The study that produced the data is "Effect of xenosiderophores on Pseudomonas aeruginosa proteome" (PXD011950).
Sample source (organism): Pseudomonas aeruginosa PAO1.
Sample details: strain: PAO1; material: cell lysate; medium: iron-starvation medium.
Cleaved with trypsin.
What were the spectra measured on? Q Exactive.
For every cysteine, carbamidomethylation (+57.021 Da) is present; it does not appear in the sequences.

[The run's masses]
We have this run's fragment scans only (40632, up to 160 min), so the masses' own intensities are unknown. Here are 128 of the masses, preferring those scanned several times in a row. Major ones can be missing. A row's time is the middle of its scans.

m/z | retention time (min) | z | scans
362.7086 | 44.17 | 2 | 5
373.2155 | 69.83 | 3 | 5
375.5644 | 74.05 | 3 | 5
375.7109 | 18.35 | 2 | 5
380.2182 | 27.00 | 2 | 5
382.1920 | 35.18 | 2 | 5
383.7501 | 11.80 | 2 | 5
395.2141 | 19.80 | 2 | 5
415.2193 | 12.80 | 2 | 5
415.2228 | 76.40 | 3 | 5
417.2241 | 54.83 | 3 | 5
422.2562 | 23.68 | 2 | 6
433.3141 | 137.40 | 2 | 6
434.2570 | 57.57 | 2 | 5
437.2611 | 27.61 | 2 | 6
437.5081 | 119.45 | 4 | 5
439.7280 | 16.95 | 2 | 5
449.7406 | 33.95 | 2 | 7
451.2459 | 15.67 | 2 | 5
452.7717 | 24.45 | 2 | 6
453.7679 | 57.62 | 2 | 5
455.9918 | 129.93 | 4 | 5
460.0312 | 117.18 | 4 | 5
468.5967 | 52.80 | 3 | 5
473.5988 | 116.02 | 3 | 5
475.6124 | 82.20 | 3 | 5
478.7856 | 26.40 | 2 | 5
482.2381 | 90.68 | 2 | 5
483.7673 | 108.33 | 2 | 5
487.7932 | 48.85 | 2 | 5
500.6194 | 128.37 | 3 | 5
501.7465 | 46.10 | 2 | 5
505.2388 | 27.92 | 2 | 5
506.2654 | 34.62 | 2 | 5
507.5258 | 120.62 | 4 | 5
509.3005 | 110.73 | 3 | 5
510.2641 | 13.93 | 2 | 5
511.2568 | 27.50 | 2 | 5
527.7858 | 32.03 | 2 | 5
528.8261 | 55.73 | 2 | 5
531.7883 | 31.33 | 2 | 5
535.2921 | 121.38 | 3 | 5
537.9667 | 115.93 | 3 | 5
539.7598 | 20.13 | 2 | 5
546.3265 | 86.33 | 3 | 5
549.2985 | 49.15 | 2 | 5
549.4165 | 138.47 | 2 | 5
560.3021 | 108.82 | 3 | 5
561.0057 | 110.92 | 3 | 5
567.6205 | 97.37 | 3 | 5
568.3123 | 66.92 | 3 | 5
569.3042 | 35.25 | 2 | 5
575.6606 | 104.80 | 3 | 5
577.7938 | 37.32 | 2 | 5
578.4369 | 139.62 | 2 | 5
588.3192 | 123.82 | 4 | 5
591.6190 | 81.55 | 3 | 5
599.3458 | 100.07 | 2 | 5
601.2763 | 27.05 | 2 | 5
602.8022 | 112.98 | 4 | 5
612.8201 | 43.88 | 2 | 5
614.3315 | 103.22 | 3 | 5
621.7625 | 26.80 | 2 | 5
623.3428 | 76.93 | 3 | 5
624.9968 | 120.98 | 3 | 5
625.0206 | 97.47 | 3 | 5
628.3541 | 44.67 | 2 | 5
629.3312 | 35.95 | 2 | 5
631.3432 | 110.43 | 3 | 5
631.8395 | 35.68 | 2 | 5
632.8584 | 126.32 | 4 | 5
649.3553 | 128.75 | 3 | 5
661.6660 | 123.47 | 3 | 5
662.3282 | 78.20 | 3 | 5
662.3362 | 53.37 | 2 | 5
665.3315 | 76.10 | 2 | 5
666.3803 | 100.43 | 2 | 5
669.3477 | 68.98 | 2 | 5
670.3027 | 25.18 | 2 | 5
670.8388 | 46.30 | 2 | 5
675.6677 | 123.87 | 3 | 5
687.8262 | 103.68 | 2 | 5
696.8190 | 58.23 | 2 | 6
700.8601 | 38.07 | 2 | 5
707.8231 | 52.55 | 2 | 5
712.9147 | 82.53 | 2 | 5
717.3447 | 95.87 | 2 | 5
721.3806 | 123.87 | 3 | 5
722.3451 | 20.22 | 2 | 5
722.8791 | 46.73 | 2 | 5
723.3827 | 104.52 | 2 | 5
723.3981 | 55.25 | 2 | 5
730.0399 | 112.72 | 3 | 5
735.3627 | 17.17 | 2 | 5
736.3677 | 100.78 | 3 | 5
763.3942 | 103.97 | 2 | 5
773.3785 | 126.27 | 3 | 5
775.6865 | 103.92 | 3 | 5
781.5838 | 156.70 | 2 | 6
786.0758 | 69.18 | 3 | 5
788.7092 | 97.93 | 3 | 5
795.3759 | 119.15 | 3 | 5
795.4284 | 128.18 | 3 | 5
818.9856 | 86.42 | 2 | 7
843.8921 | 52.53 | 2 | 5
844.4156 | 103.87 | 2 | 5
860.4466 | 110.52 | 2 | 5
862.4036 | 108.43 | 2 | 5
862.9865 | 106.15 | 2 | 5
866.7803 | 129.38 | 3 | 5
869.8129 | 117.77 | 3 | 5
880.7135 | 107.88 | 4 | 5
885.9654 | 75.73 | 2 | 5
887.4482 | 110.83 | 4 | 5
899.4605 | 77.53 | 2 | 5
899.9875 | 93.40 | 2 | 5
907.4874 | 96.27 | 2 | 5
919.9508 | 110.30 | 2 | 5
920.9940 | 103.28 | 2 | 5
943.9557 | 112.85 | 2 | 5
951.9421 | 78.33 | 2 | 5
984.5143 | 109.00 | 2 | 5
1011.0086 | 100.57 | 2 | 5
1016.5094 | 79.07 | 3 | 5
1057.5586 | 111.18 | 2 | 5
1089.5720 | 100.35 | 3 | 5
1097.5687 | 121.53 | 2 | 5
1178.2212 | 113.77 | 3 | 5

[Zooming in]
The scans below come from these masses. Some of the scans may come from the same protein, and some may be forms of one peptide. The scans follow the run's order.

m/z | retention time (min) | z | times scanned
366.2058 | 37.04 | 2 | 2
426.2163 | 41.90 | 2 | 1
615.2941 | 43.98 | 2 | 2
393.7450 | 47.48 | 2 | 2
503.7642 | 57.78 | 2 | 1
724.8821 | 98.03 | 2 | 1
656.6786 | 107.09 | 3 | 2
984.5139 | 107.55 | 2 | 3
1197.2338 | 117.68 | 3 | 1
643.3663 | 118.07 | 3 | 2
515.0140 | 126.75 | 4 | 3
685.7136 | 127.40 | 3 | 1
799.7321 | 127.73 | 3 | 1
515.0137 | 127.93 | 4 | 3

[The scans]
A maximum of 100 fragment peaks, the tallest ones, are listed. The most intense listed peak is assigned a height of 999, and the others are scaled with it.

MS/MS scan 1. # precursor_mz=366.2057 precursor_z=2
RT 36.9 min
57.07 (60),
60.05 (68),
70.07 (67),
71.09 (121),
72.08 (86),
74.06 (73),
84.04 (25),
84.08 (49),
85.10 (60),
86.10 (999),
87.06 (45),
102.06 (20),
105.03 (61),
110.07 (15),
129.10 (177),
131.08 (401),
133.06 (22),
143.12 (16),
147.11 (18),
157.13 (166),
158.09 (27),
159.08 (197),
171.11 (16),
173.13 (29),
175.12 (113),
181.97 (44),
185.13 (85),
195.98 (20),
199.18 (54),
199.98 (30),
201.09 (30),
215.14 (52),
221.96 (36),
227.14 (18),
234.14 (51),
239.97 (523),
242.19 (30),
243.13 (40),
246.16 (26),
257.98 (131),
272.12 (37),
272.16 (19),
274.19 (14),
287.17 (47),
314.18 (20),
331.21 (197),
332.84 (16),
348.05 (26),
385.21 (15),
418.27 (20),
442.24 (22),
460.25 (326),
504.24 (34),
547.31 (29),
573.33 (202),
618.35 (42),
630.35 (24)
Explained peaks:
175.12 y1+ +R
274.19 y2+ +V
331.21 y3+ +G
460.25 y4+ +E
573.33 y5+ +L
287.17 y5++
159.08 b2+ +SA
272.16 b3+ +L
158.09 y1-NH3+
442.24 y4-H2O+
60.05 a1+
131.08 a2+
157.13 internal AL-CO
185.13 internal AL
215.14 internal LE-CO
243.13 internal LE
72.08 imm V
84.04 imm E-H2O
86.10 imm L/I
102.06 imm E
Likeliest peptide: SALEGVR, 0.80

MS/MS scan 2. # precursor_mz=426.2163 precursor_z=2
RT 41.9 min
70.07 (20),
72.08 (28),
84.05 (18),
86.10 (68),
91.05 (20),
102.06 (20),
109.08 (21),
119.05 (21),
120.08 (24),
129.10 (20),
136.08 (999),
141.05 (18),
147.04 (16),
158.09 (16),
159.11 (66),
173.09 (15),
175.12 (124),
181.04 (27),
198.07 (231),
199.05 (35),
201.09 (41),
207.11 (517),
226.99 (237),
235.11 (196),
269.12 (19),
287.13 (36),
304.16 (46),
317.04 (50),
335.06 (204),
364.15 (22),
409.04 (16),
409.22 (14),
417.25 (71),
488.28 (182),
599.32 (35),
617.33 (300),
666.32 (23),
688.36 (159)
Explained peaks:
175.12 y1+ +R
304.16 y2+ +E
417.25 y3+ +I
488.28 y4+ +A
617.33 y5+ +E
688.36 y6+ +A
235.11 b2+ +YA
364.15 b3+ +E
158.09 y1-NH3+
287.13 y2-NH3+
599.32 y5-H2O+
207.11 a2+
173.09 internal AE-CO
201.09 internal AE
84.05 imm E-H2O
86.10 imm L/I
102.06 imm E
136.08 imm Y
Likeliest peptide: YAEAIER, 0.98

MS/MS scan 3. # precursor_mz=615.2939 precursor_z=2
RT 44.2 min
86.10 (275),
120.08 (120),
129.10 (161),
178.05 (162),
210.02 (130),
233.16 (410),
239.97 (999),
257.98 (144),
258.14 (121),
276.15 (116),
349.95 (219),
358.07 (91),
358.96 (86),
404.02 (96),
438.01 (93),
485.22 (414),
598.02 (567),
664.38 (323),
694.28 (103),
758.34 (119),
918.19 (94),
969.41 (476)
Explained peaks:
276.15 y2+ +EK
758.34 y6+
969.41 y8+ +PN
485.22 y8++
129.10 y1-H2O+
258.14 y2-H2O+
233.16 a2+
694.28 internal PNHETD
86.10 imm L/I
120.08 imm F
Likeliest peptide: LFPNHETDEK, 0.90

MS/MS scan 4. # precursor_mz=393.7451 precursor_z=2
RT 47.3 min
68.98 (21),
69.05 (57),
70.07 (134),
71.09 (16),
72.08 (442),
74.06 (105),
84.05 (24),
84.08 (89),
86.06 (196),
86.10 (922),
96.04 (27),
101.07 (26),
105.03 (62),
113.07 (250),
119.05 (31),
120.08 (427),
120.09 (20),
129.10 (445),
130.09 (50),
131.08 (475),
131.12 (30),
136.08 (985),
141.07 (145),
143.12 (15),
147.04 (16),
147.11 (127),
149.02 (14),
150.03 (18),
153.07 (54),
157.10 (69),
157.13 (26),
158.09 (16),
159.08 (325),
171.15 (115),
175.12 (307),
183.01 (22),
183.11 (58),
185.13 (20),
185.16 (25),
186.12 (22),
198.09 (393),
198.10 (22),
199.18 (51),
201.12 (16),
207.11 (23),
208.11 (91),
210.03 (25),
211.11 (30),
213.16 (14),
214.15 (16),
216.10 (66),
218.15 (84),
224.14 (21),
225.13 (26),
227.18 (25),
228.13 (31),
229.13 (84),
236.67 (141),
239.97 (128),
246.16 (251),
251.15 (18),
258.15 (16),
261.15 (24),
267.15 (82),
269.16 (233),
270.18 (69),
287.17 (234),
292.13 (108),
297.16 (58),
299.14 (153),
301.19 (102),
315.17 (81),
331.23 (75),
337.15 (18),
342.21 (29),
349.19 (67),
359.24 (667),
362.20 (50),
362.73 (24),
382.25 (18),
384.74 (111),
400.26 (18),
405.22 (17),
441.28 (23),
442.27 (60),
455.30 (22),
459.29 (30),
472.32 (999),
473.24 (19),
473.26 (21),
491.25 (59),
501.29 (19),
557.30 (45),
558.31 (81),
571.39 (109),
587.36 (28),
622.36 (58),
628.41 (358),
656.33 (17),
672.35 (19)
Explained peaks:
175.12 y1+ +R
246.16 y2+ +A
359.24 y3+ +I
472.32 y4+ +I
236.67 y4++
571.39 y5+ +V
628.41 y6+ +G
159.08 b2+ +GT
216.10 b3+ +G
315.17 b4+ +V
158.09 y1-NH3+
229.13 y2-NH3+
342.21 y3-NH3+
455.30 y4-NH3+
141.07 b2-H2O+
198.09 b3-H2O+
297.16 b4-H2O+
131.08 a2+
287.17 a4+
384.74 prec-H2O++
129.10 internal GV-CO
157.10 internal GV
157.13 internal IA-CO
185.13 internal IA
185.16 internal VI-CO
199.18 internal II-CO
213.16 internal VI
227.18 internal II
258.15 internal TGV
270.18 internal GVI
72.08 imm V
74.06 imm T
86.10 imm L/I
Likeliest peptide: GTGVIIAR, 0.99

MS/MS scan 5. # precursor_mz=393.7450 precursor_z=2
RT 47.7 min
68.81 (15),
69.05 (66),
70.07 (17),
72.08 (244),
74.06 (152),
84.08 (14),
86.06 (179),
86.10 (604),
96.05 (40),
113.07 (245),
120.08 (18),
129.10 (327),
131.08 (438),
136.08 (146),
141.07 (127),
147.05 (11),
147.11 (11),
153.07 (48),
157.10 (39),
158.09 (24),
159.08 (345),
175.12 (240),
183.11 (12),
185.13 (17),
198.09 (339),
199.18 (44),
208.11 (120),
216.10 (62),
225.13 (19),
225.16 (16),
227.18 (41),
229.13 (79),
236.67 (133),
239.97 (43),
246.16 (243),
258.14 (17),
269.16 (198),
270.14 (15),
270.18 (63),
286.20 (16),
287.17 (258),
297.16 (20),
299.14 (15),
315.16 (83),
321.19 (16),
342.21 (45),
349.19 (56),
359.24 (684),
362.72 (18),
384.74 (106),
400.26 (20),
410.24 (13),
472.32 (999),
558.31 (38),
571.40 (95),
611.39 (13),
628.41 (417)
Same precursor as scan 4 and at about the same time. Recurring here: that scan's b4+, y1+, y2+, y3+, y4+, y4++, y5+ and y6+.
Explained peaks:
175.12 y1+ +R
246.16 y2+ +A
359.24 y3+ +I
472.32 y4+ +I
236.67 y4++
571.40 y5+ +V
286.20 y5++
628.41 y6+ +G
159.08 b2+ +GT
216.10 b3+ +G
315.16 b4+ +V
158.09 y1-NH3+
229.13 y2-NH3+
342.21 y3-NH3+
611.39 y6-NH3+
141.07 b2-H2O+
198.09 b3-H2O+
297.16 b4-H2O+
410.24 b5-H2O+
131.08 a2+
287.17 a4+
384.74 prec-H2O++
129.10 internal GV-CO
157.10 internal GV
185.13 internal IA
199.18 internal II-CO
227.18 internal II
258.14 internal TGV
270.18 internal GVI
72.08 imm V
74.06 imm T
86.10 imm L/I
Likeliest peptide: GTGVIIAR, 0.99

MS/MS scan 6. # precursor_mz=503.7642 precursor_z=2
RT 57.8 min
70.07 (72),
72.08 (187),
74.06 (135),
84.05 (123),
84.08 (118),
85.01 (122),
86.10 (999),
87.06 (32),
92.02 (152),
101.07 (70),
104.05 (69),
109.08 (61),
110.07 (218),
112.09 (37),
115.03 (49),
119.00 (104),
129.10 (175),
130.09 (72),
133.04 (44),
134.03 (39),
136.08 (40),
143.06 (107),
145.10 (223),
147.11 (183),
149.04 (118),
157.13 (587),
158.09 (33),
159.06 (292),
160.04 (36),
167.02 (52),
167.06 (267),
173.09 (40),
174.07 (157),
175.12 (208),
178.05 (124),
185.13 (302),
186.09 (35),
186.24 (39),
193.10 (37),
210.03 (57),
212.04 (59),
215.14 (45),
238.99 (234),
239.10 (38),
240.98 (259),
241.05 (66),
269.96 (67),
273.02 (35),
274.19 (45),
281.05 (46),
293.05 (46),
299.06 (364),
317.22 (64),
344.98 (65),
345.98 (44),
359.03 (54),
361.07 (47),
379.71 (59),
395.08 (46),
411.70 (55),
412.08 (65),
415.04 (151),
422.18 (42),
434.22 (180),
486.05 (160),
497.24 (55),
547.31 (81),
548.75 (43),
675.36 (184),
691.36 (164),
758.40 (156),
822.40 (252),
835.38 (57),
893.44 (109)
Explained peaks:
175.12 y1+ +R
274.19 y2+ +V
434.22 y3+ +C
675.36 y5+ +QL
822.40 y6+ +M(ox)
411.70 y6++
185.13 b2+ +AI
158.09 y1-NH3+
758.40 y6-CH4SO+
379.71 y6-CH4SO++
157.13 a2+
72.08 imm V
84.05 imm Q-NH3
86.10 imm L/I
101.07 imm Q
104.05 imm M
112.09 imm R-NH3
133.04 imm C(cam)
Likeliest peptide: AIM(ox)QLCVR, 0.50

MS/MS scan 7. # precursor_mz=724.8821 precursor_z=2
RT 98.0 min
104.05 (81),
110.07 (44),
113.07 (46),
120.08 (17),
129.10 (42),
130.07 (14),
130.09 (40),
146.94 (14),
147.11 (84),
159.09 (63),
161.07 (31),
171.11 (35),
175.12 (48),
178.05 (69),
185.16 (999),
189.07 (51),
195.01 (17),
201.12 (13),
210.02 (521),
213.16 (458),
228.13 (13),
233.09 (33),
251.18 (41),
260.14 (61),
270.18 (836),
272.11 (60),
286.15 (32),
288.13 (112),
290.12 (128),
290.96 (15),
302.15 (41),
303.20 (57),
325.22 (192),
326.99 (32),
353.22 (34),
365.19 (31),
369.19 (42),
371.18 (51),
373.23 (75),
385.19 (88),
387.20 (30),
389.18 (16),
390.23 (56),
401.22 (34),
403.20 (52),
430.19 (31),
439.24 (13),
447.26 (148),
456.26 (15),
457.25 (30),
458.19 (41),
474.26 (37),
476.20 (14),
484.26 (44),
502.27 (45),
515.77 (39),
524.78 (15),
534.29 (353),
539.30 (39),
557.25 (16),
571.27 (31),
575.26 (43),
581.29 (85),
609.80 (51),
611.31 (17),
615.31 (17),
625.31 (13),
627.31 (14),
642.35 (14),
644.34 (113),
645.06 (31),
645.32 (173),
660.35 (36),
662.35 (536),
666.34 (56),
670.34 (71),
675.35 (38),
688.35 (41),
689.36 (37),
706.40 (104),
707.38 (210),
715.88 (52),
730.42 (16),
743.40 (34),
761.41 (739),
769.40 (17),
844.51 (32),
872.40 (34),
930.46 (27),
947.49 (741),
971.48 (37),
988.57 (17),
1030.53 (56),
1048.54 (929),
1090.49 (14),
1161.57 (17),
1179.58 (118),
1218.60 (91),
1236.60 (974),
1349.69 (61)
Explained peaks:
147.11 y1+ +K
303.20 y3+ +GV
390.23 y4+ +S
447.26 y5+ +G
534.29 y6+ +S
662.35 y7+ +Q
761.41 y8+ +V
947.49 y9+ +W
1048.54 y10+ +T
524.78 y10++
1179.58 y11+ +M
1236.60 y12+ +G
1349.69 y13+ +L
675.35 y13++
213.16 b2+ +VL
270.18 b3+ +G
401.22 b4+ +M
502.27 b5+ +T
688.35 b6+ +W
129.10 y1-H2O+
130.09 y1-NH3+
644.34 y7-H2O+
645.32 y7-NH3+
743.40 y8-H2O+
1030.53 y10-H2O+
515.77 y10-H2O++
1161.57 y11-H2O+
581.29 y11-H2O++
1218.60 y12-H2O+
609.80 y12-H2O++
666.34 y13-H2O++
484.26 b5-H2O+
670.34 b6-H2O+
769.40 b7-H2O+
185.16 a2+
373.23 a4+
715.88 prec-H2O++
161.07 internal GM-CO
171.11 internal LG
189.07 internal GM
228.13 internal VQ
233.09 internal MT
260.14 internal TW-CO
272.11 internal GMT-H2O
286.15 internal WV
288.13 internal TW
290.12 internal GMT
302.15 internal LGM
369.19 internal TWV-H2O
387.20 internal TWV
403.20 internal LGMT
476.20 internal GMTW
104.05 imm M
159.09 imm W
Likeliest peptide: VLGMTWVQSGSGVK, 0.99

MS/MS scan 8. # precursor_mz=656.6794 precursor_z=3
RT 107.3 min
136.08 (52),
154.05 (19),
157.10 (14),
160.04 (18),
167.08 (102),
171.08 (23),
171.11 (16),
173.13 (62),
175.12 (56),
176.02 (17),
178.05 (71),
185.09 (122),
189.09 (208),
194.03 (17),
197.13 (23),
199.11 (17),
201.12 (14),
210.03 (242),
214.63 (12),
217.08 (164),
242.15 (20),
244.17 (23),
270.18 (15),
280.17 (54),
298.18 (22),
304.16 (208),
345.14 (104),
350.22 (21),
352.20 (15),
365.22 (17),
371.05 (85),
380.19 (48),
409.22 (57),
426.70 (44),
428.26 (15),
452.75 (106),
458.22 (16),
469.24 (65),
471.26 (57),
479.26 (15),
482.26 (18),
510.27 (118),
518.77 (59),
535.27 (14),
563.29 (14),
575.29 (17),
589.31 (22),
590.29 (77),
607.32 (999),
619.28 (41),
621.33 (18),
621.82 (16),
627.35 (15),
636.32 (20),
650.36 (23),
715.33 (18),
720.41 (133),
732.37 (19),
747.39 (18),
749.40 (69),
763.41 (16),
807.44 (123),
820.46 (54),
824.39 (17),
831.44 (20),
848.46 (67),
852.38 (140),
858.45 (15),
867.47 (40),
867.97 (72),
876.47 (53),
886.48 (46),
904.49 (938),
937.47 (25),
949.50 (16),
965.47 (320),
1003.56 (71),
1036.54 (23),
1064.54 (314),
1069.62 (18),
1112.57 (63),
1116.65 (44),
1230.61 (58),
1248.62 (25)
Explained peaks:
175.12 y1+ +R
409.22 y3+ +FS
510.27 y4+ +T
607.32 y5+ +P
304.16 y5++
720.41 y6+ +I
807.44 y7+ +S
904.49 y8+ +P
452.75 y8++
1003.56 y9+ +V
1116.65 y10+ +L
627.35 y11++ +H
876.47 y15++
217.08 b2+ +SE
345.14 b3+ +Q
458.22 b4+ +L
715.33 b6+ +QE
852.38 b7+ +H
426.70 b7++
965.47 b8+ +L
1064.54 b9+ +V
1248.62 b11+ +PS
589.31 y5-H2O+
590.29 y5-NH3+
886.48 y8-H2O+
747.39 y13-NH3++
867.47 y15-H2O++
867.97 y15-NH3++
1230.61 b11-H2O+
189.09 a2+
824.39 a7+
937.47 a8+
1036.54 a9+
157.10 internal PS-CO
167.08 internal PS-H2O
171.11 internal PT-CO
173.13 internal SI-CO
185.09 internal PS
197.13 internal VP
199.11 internal PT
201.12 internal SI
242.15 internal QL
280.17 internal PSI-H2O
298.18 internal PSI
350.22 internal HLV
380.19 internal EHL
479.26 internal EHLV
Likeliest peptide: SEQLQEHLVPSIPTFSR, 0.99

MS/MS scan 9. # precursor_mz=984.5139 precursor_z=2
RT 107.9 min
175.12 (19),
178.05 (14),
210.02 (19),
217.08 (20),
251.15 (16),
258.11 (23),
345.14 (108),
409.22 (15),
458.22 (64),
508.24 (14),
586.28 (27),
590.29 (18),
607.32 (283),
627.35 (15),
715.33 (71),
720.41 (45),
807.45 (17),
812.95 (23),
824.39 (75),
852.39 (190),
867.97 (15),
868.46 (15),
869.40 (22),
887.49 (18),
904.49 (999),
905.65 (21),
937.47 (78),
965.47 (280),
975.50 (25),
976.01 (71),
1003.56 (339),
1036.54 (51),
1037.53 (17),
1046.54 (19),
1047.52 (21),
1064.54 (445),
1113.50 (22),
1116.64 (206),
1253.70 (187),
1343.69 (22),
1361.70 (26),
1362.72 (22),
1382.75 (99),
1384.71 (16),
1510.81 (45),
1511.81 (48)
The same neutral mass as scan 8, in a different charge state. Recurring here: that scan's y1+, y3+, y5+, y6+, y8+, y9+, y10+ and y11++.
Explained peaks:
175.12 y1+ +R
409.22 y3+ +FS
607.32 y5+ +PT
720.41 y6+ +I
904.49 y8+ +PS
1003.56 y9+ +V
1116.64 y10+ +L
1253.70 y11+ +H
627.35 y11++
1382.75 y12+ +E
1510.81 y13+ +Q
217.08 b2+ +SE
345.14 b3+ +Q
458.22 b4+ +L
586.28 b5+ +Q
715.33 b6+ +E
852.39 b7+ +H
965.47 b8+ +L
1064.54 b9+ +V
1361.70 b12+ +PSI
590.29 y5-NH3+
867.97 y15-NH3++
1046.54 b9-H2O+
1047.52 b9-NH3+
1343.69 b12-H2O+
824.39 a7+
937.47 a8+
1036.54 a9+
975.50 prec-H2O++
976.01 prec-NH3++
251.15 internal HL
258.11 internal EQ
1511.81 y13+ iso1
Likeliest peptide: SEQLQEHLVPSIPTFSR, 0.99

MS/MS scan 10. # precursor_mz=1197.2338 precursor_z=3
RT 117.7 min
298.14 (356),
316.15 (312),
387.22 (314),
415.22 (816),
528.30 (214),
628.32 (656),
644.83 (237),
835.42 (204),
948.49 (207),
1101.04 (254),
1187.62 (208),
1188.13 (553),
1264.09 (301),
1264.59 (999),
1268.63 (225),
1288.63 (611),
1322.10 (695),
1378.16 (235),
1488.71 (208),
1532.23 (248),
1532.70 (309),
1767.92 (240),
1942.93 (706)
Explained peaks:
1288.63 y12+
644.83 y12++
1942.93 y18+
1264.09 y24++
1378.16 y26++ +ID
316.15 b3+ +LSD
415.22 b4+ +V
528.30 b5+ +L
835.42 b8+ +SGY
948.49 b9+ +I
298.14 b3-H2O+
387.22 a4+
Likeliest peptide: LSDVLSGYIDPDDGSLPAEEVEPVNLKDDSADSK, 0.60

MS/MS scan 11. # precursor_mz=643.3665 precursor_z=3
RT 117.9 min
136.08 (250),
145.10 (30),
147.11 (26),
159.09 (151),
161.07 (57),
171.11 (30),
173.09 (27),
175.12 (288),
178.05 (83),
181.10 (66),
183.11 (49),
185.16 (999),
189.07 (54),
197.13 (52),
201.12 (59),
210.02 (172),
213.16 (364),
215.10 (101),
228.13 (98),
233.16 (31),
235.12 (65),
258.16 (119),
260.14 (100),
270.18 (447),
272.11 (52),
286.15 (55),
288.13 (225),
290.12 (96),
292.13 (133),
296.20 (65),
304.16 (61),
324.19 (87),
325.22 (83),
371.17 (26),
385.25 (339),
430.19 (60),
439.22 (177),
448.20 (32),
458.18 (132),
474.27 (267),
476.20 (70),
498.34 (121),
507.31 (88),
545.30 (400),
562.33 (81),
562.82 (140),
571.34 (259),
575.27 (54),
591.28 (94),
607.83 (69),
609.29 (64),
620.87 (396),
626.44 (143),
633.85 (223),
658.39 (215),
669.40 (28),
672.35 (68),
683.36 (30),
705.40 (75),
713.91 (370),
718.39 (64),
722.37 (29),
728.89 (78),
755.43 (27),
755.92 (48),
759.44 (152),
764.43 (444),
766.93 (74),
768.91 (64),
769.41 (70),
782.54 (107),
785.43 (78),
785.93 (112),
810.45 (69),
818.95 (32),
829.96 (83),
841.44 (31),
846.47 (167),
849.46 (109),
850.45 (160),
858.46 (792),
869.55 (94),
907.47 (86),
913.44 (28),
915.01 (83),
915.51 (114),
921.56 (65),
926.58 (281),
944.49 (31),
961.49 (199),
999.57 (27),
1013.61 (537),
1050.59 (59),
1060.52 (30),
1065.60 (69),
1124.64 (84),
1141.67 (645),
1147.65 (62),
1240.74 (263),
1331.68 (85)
Relative to scan 7, the neutral mass is about 479.33 Da heavier. Shared peaks include that scan's b2+ and b3+. Moved by the same mass: that scan's y1+ to 626.44 (y5+ here), y4+ to 869.55 (y8+ here), y5+ to 926.58 (y9+ here), y6+ to 1013.61 (y10+ here), y7+ to 1141.67 (y11+ here).
Explained peaks:
175.12 y1+ +R
385.25 y3+ +PI
498.34 y4+ +L
626.44 y5+ +K
869.55 y8+ +SGV
926.58 y9+ +G
1013.61 y10+ +S
507.31 y10++
1141.67 y11+ +Q
571.34 y11++
1240.74 y12+ +V
620.87 y12++
713.91 y13++ +W
764.43 y14++ +T
829.96 y15++ +M
858.46 y16++ +G
915.01 y17++ +L
213.16 b2+ +VL
270.18 b3+ +G
1124.64 y11-NH3+
562.33 y11-H2O++
562.82 y11-NH3++
705.40 y13-NH3++
755.43 y14-H2O++
755.92 y14-NH3++
849.46 y16-H2O++
769.41 b7-H2O+
185.16 a2+
161.07 internal GM-CO
171.11 internal LG
189.07 internal GM
228.13 internal VQ
258.16 internal WV-CO
260.14 internal TW-CO
272.11 internal GMT-H2O
286.15 internal WV
288.13 internal TW
290.12 internal GMT
476.20 internal GMTW
159.09 imm W
915.51 y17++ iso1
Likeliest peptide: VLGMTWVQSGSGVKLPIR, 0.99

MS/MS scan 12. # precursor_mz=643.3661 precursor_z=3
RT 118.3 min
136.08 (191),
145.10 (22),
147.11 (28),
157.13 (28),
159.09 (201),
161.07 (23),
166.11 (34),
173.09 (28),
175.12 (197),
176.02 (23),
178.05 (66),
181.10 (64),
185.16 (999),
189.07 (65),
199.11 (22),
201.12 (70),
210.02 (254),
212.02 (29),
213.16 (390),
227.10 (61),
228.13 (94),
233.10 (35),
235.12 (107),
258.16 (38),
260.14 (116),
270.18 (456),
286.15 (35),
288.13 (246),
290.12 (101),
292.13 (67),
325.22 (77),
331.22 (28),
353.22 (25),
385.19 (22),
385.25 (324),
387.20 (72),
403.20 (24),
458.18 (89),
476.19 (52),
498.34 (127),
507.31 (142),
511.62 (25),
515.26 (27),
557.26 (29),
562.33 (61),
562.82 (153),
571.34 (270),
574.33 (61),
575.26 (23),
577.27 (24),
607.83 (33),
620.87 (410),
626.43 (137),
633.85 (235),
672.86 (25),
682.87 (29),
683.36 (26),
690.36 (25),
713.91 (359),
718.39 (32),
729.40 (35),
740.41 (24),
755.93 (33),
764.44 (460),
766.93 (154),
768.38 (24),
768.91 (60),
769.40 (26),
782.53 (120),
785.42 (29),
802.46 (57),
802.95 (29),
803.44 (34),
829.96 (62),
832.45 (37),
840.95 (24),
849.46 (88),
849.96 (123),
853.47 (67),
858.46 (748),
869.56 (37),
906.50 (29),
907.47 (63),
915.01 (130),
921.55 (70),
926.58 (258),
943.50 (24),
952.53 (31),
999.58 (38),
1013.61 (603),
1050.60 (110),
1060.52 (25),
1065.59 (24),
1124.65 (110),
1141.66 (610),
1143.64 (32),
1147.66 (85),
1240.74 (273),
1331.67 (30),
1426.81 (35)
The same precursor as scan 11 and at about the same time. The peaks in common include scan 11's y11++, y12+, y12++, y13++, y14++, y15++, y16++ and y17++.
Explained peaks:
175.12 y1+ +R
385.25 y3+ +PI
498.34 y4+ +L
626.43 y5+ +K
782.53 y7+ +GV
869.56 y8+ +S
926.58 y9+ +G
1013.61 y10+ +S
507.31 y10++
1141.66 y11+ +Q
571.34 y11++
1240.74 y12+ +V
620.87 y12++
1426.81 y13+ +W
713.91 y13++
764.44 y14++ +T
829.96 y15++ +M
858.46 y16++ +G
915.01 y17++ +L
213.16 b2+ +VL
270.18 b3+ +G
562.33 y11-H2O++
562.82 y11-NH3++
849.46 y16-H2O++
849.96 y16-NH3++
906.50 y17-NH3++
769.40 b7-H2O+
185.16 a2+
161.07 internal GM-CO
189.07 internal GM
228.13 internal VQ
233.10 internal MT
258.16 internal WV-CO
260.14 internal TW-CO
286.15 internal WV
288.13 internal TW
290.12 internal GMT
387.20 internal TWV
403.20 internal LGMT
515.26 internal TWVQ
159.09 imm W
Likeliest peptide: VLGMTWVQSGSGVKLPIR, 0.99

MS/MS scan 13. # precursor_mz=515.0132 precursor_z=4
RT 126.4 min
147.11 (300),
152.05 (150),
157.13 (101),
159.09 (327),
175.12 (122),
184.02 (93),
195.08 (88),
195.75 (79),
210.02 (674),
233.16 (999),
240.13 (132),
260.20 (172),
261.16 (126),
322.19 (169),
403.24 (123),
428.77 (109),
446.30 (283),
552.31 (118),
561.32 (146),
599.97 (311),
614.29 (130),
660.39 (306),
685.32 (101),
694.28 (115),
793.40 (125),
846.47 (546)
Explained peaks:
147.11 y1+ +K
260.20 y2+ +L
446.30 y4+ +SV
561.32 y5+ +D
660.39 y6+ +V
846.47 y7+ +W
552.31 y9++ +EK
793.40 y13++
261.16 b2+ +LF
322.19 y6-NH3++
233.16 a2+
694.28 internal PNHETD
159.09 imm W
Likeliest peptide: LFPNHETDEKWVDSVLK, 0.99

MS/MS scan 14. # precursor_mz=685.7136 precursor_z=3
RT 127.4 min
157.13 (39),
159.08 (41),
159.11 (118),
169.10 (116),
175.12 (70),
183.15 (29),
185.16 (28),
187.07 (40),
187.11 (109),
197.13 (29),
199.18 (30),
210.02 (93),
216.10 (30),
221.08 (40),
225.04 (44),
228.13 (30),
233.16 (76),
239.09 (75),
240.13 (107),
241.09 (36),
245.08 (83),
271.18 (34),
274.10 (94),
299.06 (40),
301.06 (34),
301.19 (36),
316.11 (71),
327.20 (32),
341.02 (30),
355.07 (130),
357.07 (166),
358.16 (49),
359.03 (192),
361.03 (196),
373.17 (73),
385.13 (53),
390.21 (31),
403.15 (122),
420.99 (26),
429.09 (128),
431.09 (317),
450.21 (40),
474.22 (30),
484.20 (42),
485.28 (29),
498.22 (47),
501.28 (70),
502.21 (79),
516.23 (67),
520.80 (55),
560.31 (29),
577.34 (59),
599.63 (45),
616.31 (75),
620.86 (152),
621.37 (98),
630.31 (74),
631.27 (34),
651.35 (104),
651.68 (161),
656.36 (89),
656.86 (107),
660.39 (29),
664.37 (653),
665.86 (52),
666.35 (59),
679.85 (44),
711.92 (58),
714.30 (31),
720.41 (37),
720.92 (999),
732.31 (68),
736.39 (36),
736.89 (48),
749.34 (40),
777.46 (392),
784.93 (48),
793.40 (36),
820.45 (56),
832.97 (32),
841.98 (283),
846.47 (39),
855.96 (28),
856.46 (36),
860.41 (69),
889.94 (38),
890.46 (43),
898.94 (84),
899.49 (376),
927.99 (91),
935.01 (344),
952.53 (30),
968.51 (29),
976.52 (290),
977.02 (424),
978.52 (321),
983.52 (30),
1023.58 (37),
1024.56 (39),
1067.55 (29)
Explained peaks:
175.12 y1+ +R
501.28 y4+ +PQT
485.28 y8++
520.80 y9++ +A
577.34 y10++ +I
620.86 y11++ +S
664.37 y12++ +S
720.92 y13++ +L
777.46 y14++ +I
841.98 y15++ +E
899.49 y16++ +D
935.01 y17++ +A
978.52 y18++ +S
187.11 b2+ +VS
373.17 b4+ +AD
502.21 b5+ +E
952.53 y8-NH3+
1023.58 y9-NH3+
711.92 y13-H2O++
832.97 y15-H2O++
169.10 b2-H2O+
240.13 b3-H2O+
484.20 b5-H2O+
159.11 a2+
474.22 a5+
159.08 internal SA
187.07 internal AD
245.08 internal DE
274.10 internal SAD
316.11 internal ADE
358.16 internal DEI
403.15 internal SADE
Likeliest peptide: VSADEILSSIAAQIRPQTR, 0.99

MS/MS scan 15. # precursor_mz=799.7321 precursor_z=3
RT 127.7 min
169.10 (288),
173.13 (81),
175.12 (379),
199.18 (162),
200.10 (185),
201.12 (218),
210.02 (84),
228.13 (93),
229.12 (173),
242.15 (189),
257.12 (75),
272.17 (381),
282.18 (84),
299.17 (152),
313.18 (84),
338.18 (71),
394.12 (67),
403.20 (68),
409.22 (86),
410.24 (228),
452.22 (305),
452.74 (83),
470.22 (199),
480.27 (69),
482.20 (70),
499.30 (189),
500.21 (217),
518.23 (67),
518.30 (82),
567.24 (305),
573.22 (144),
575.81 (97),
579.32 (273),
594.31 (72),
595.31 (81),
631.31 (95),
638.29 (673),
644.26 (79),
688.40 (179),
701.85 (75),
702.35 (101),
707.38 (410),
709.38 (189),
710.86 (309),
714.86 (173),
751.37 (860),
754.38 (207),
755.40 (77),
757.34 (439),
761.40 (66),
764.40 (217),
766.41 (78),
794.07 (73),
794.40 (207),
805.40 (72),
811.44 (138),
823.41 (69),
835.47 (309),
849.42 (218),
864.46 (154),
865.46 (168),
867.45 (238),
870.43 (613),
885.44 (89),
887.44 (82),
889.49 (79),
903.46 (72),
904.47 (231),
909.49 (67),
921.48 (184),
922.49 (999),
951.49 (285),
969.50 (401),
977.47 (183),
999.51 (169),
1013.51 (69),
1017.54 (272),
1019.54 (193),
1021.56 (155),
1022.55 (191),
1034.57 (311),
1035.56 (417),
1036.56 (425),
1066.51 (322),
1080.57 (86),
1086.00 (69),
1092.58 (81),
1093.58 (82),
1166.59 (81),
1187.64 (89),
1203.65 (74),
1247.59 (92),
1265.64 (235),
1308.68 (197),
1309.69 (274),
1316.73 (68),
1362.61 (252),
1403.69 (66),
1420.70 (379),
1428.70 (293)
Explained peaks:
175.12 y1+ +R
452.22 y3+ +YN
638.29 y5+ +AD
751.37 y6+ +L
864.46 y7+ +I
951.49 y8+ +S
1066.51 y9+ +D
1420.70 y13+
710.86 y13++
229.12 b2+ +EV
518.23 b5+ +MSA
631.31 b6+ +I
702.35 b7+ +A
977.47 b9+ +QF
701.85 y13-H2O++
500.21 b5-H2O+
201.12 a2+
313.18 internal IAQ
403.20 internal MSAI
470.22 internal PGTVD
Likeliest peptide: EVMSAIAQFPGTVDSILADYNR, 0.98
Likely co-fragmented peptide: QAGVHIESVLPALQQLAQGGTAVGTGINAHPR, 4+, precursor 798.43. Ions: b2+ 200.10, b3+ 257.12, y2+ 272.17, y4+ 480.27, y5+ 594.31, y8+ 865.46, b9+ 921.48, y9+ 922.49, y10+ 1021.56, b10+ 1034.57

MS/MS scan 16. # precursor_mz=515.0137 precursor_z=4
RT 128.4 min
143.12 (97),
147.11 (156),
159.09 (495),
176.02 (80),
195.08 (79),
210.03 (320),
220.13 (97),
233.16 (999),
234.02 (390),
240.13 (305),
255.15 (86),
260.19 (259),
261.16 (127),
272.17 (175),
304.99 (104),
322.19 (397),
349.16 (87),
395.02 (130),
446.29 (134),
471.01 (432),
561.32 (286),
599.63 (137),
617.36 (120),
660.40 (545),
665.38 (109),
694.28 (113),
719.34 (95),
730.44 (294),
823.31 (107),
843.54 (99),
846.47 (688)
Same precursor as scan 13, but 2 min later. Recurring here: scan 13's b2+, y1+, y2+, y4+, y5+, y6+ and y7+.
Explained peaks:
147.11 y1+ +K
260.19 y2+ +L
446.29 y4+ +SV
561.32 y5+ +D
660.40 y6+ +V
846.47 y7+ +W
599.63 y15+++
261.16 b2+ +LF
322.19 y6-NH3++
233.16 a2+
349.16 internal PNH
694.28 internal PNHETD
159.09 imm W
Likeliest peptide: LFPNHETDEKWVDSVLK, 0.90

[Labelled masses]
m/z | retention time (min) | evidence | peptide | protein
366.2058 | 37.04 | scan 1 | SALEGVR (uncertain) | RNA polymerase sigma factor RpoD (A0A3M5DJC0), if the peptide is right
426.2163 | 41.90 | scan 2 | YAEAIER | RNA polymerase sigma factor RpoD (A0A3M5DJC0)
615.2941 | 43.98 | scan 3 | LFPNHETDEK | RNA polymerase sigma factor RpoD (A0A3M5DJC0)
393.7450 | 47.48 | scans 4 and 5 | GTGVIIAR | RNA polymerase sigma factor RpoD (A0A3M5DJC0)
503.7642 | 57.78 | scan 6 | AIM(ox)QLCVR (uncertain) | RNA polymerase sigma factor RpoD (A0A3M5DJC0), if the peptide is right
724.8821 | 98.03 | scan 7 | VLGMTWVQSGSGVK | RNA polymerase sigma factor RpoD (A0A3M5DJC0)
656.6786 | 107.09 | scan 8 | SEQLQEHLVPSIPTFSR | RNA polymerase sigma factor RpoD (A0A3M5DJC0)
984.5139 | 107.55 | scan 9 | SEQLQEHLVPSIPTFSR | RNA polymerase sigma factor RpoD (A0A3M5DJC0)
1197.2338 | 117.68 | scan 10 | LSDVLSGYIDPDDGSLPAEEVEPVNLKDDSADSK (uncertain) | RNA polymerase sigma factor RpoD (A0A3M5DJC0), if the peptide is right
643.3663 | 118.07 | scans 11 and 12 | VLGMTWVQSGSGVKLPIR | RNA polymerase sigma factor RpoD (A0A3M5DJC0)
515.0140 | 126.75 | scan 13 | LFPNHETDEKWVDSVLK | RNA polymerase sigma factor RpoD (A0A3M5DJC0)
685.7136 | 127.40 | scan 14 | VSADEILSSIAAQIRPQTR | RNA polymerase sigma factor RpoD (A0A3M5DJC0)
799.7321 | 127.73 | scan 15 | EVMSAIAQFPGTVDSILADYNR | RNA polymerase sigma factor RpoD (A0A3M5DJC0)
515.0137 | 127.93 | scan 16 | LFPNHETDEKWVDSVLK | RNA polymerase sigma factor RpoD (A0A3M5DJC0)

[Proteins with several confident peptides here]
- Scans 2, 3, 4, 5, 7, 8, 9, 11, 12, 13, 14, 15 and 16: 9 peptides of RNA polymerase sigma factor RpoD (ALP65_01524, A0A3M5DJC0). These scans cover residues 131-152, 309-325, 330-336, 440-476 and 533-557 of its 689 residues. Scans 1, 6 and 10 may belong here too.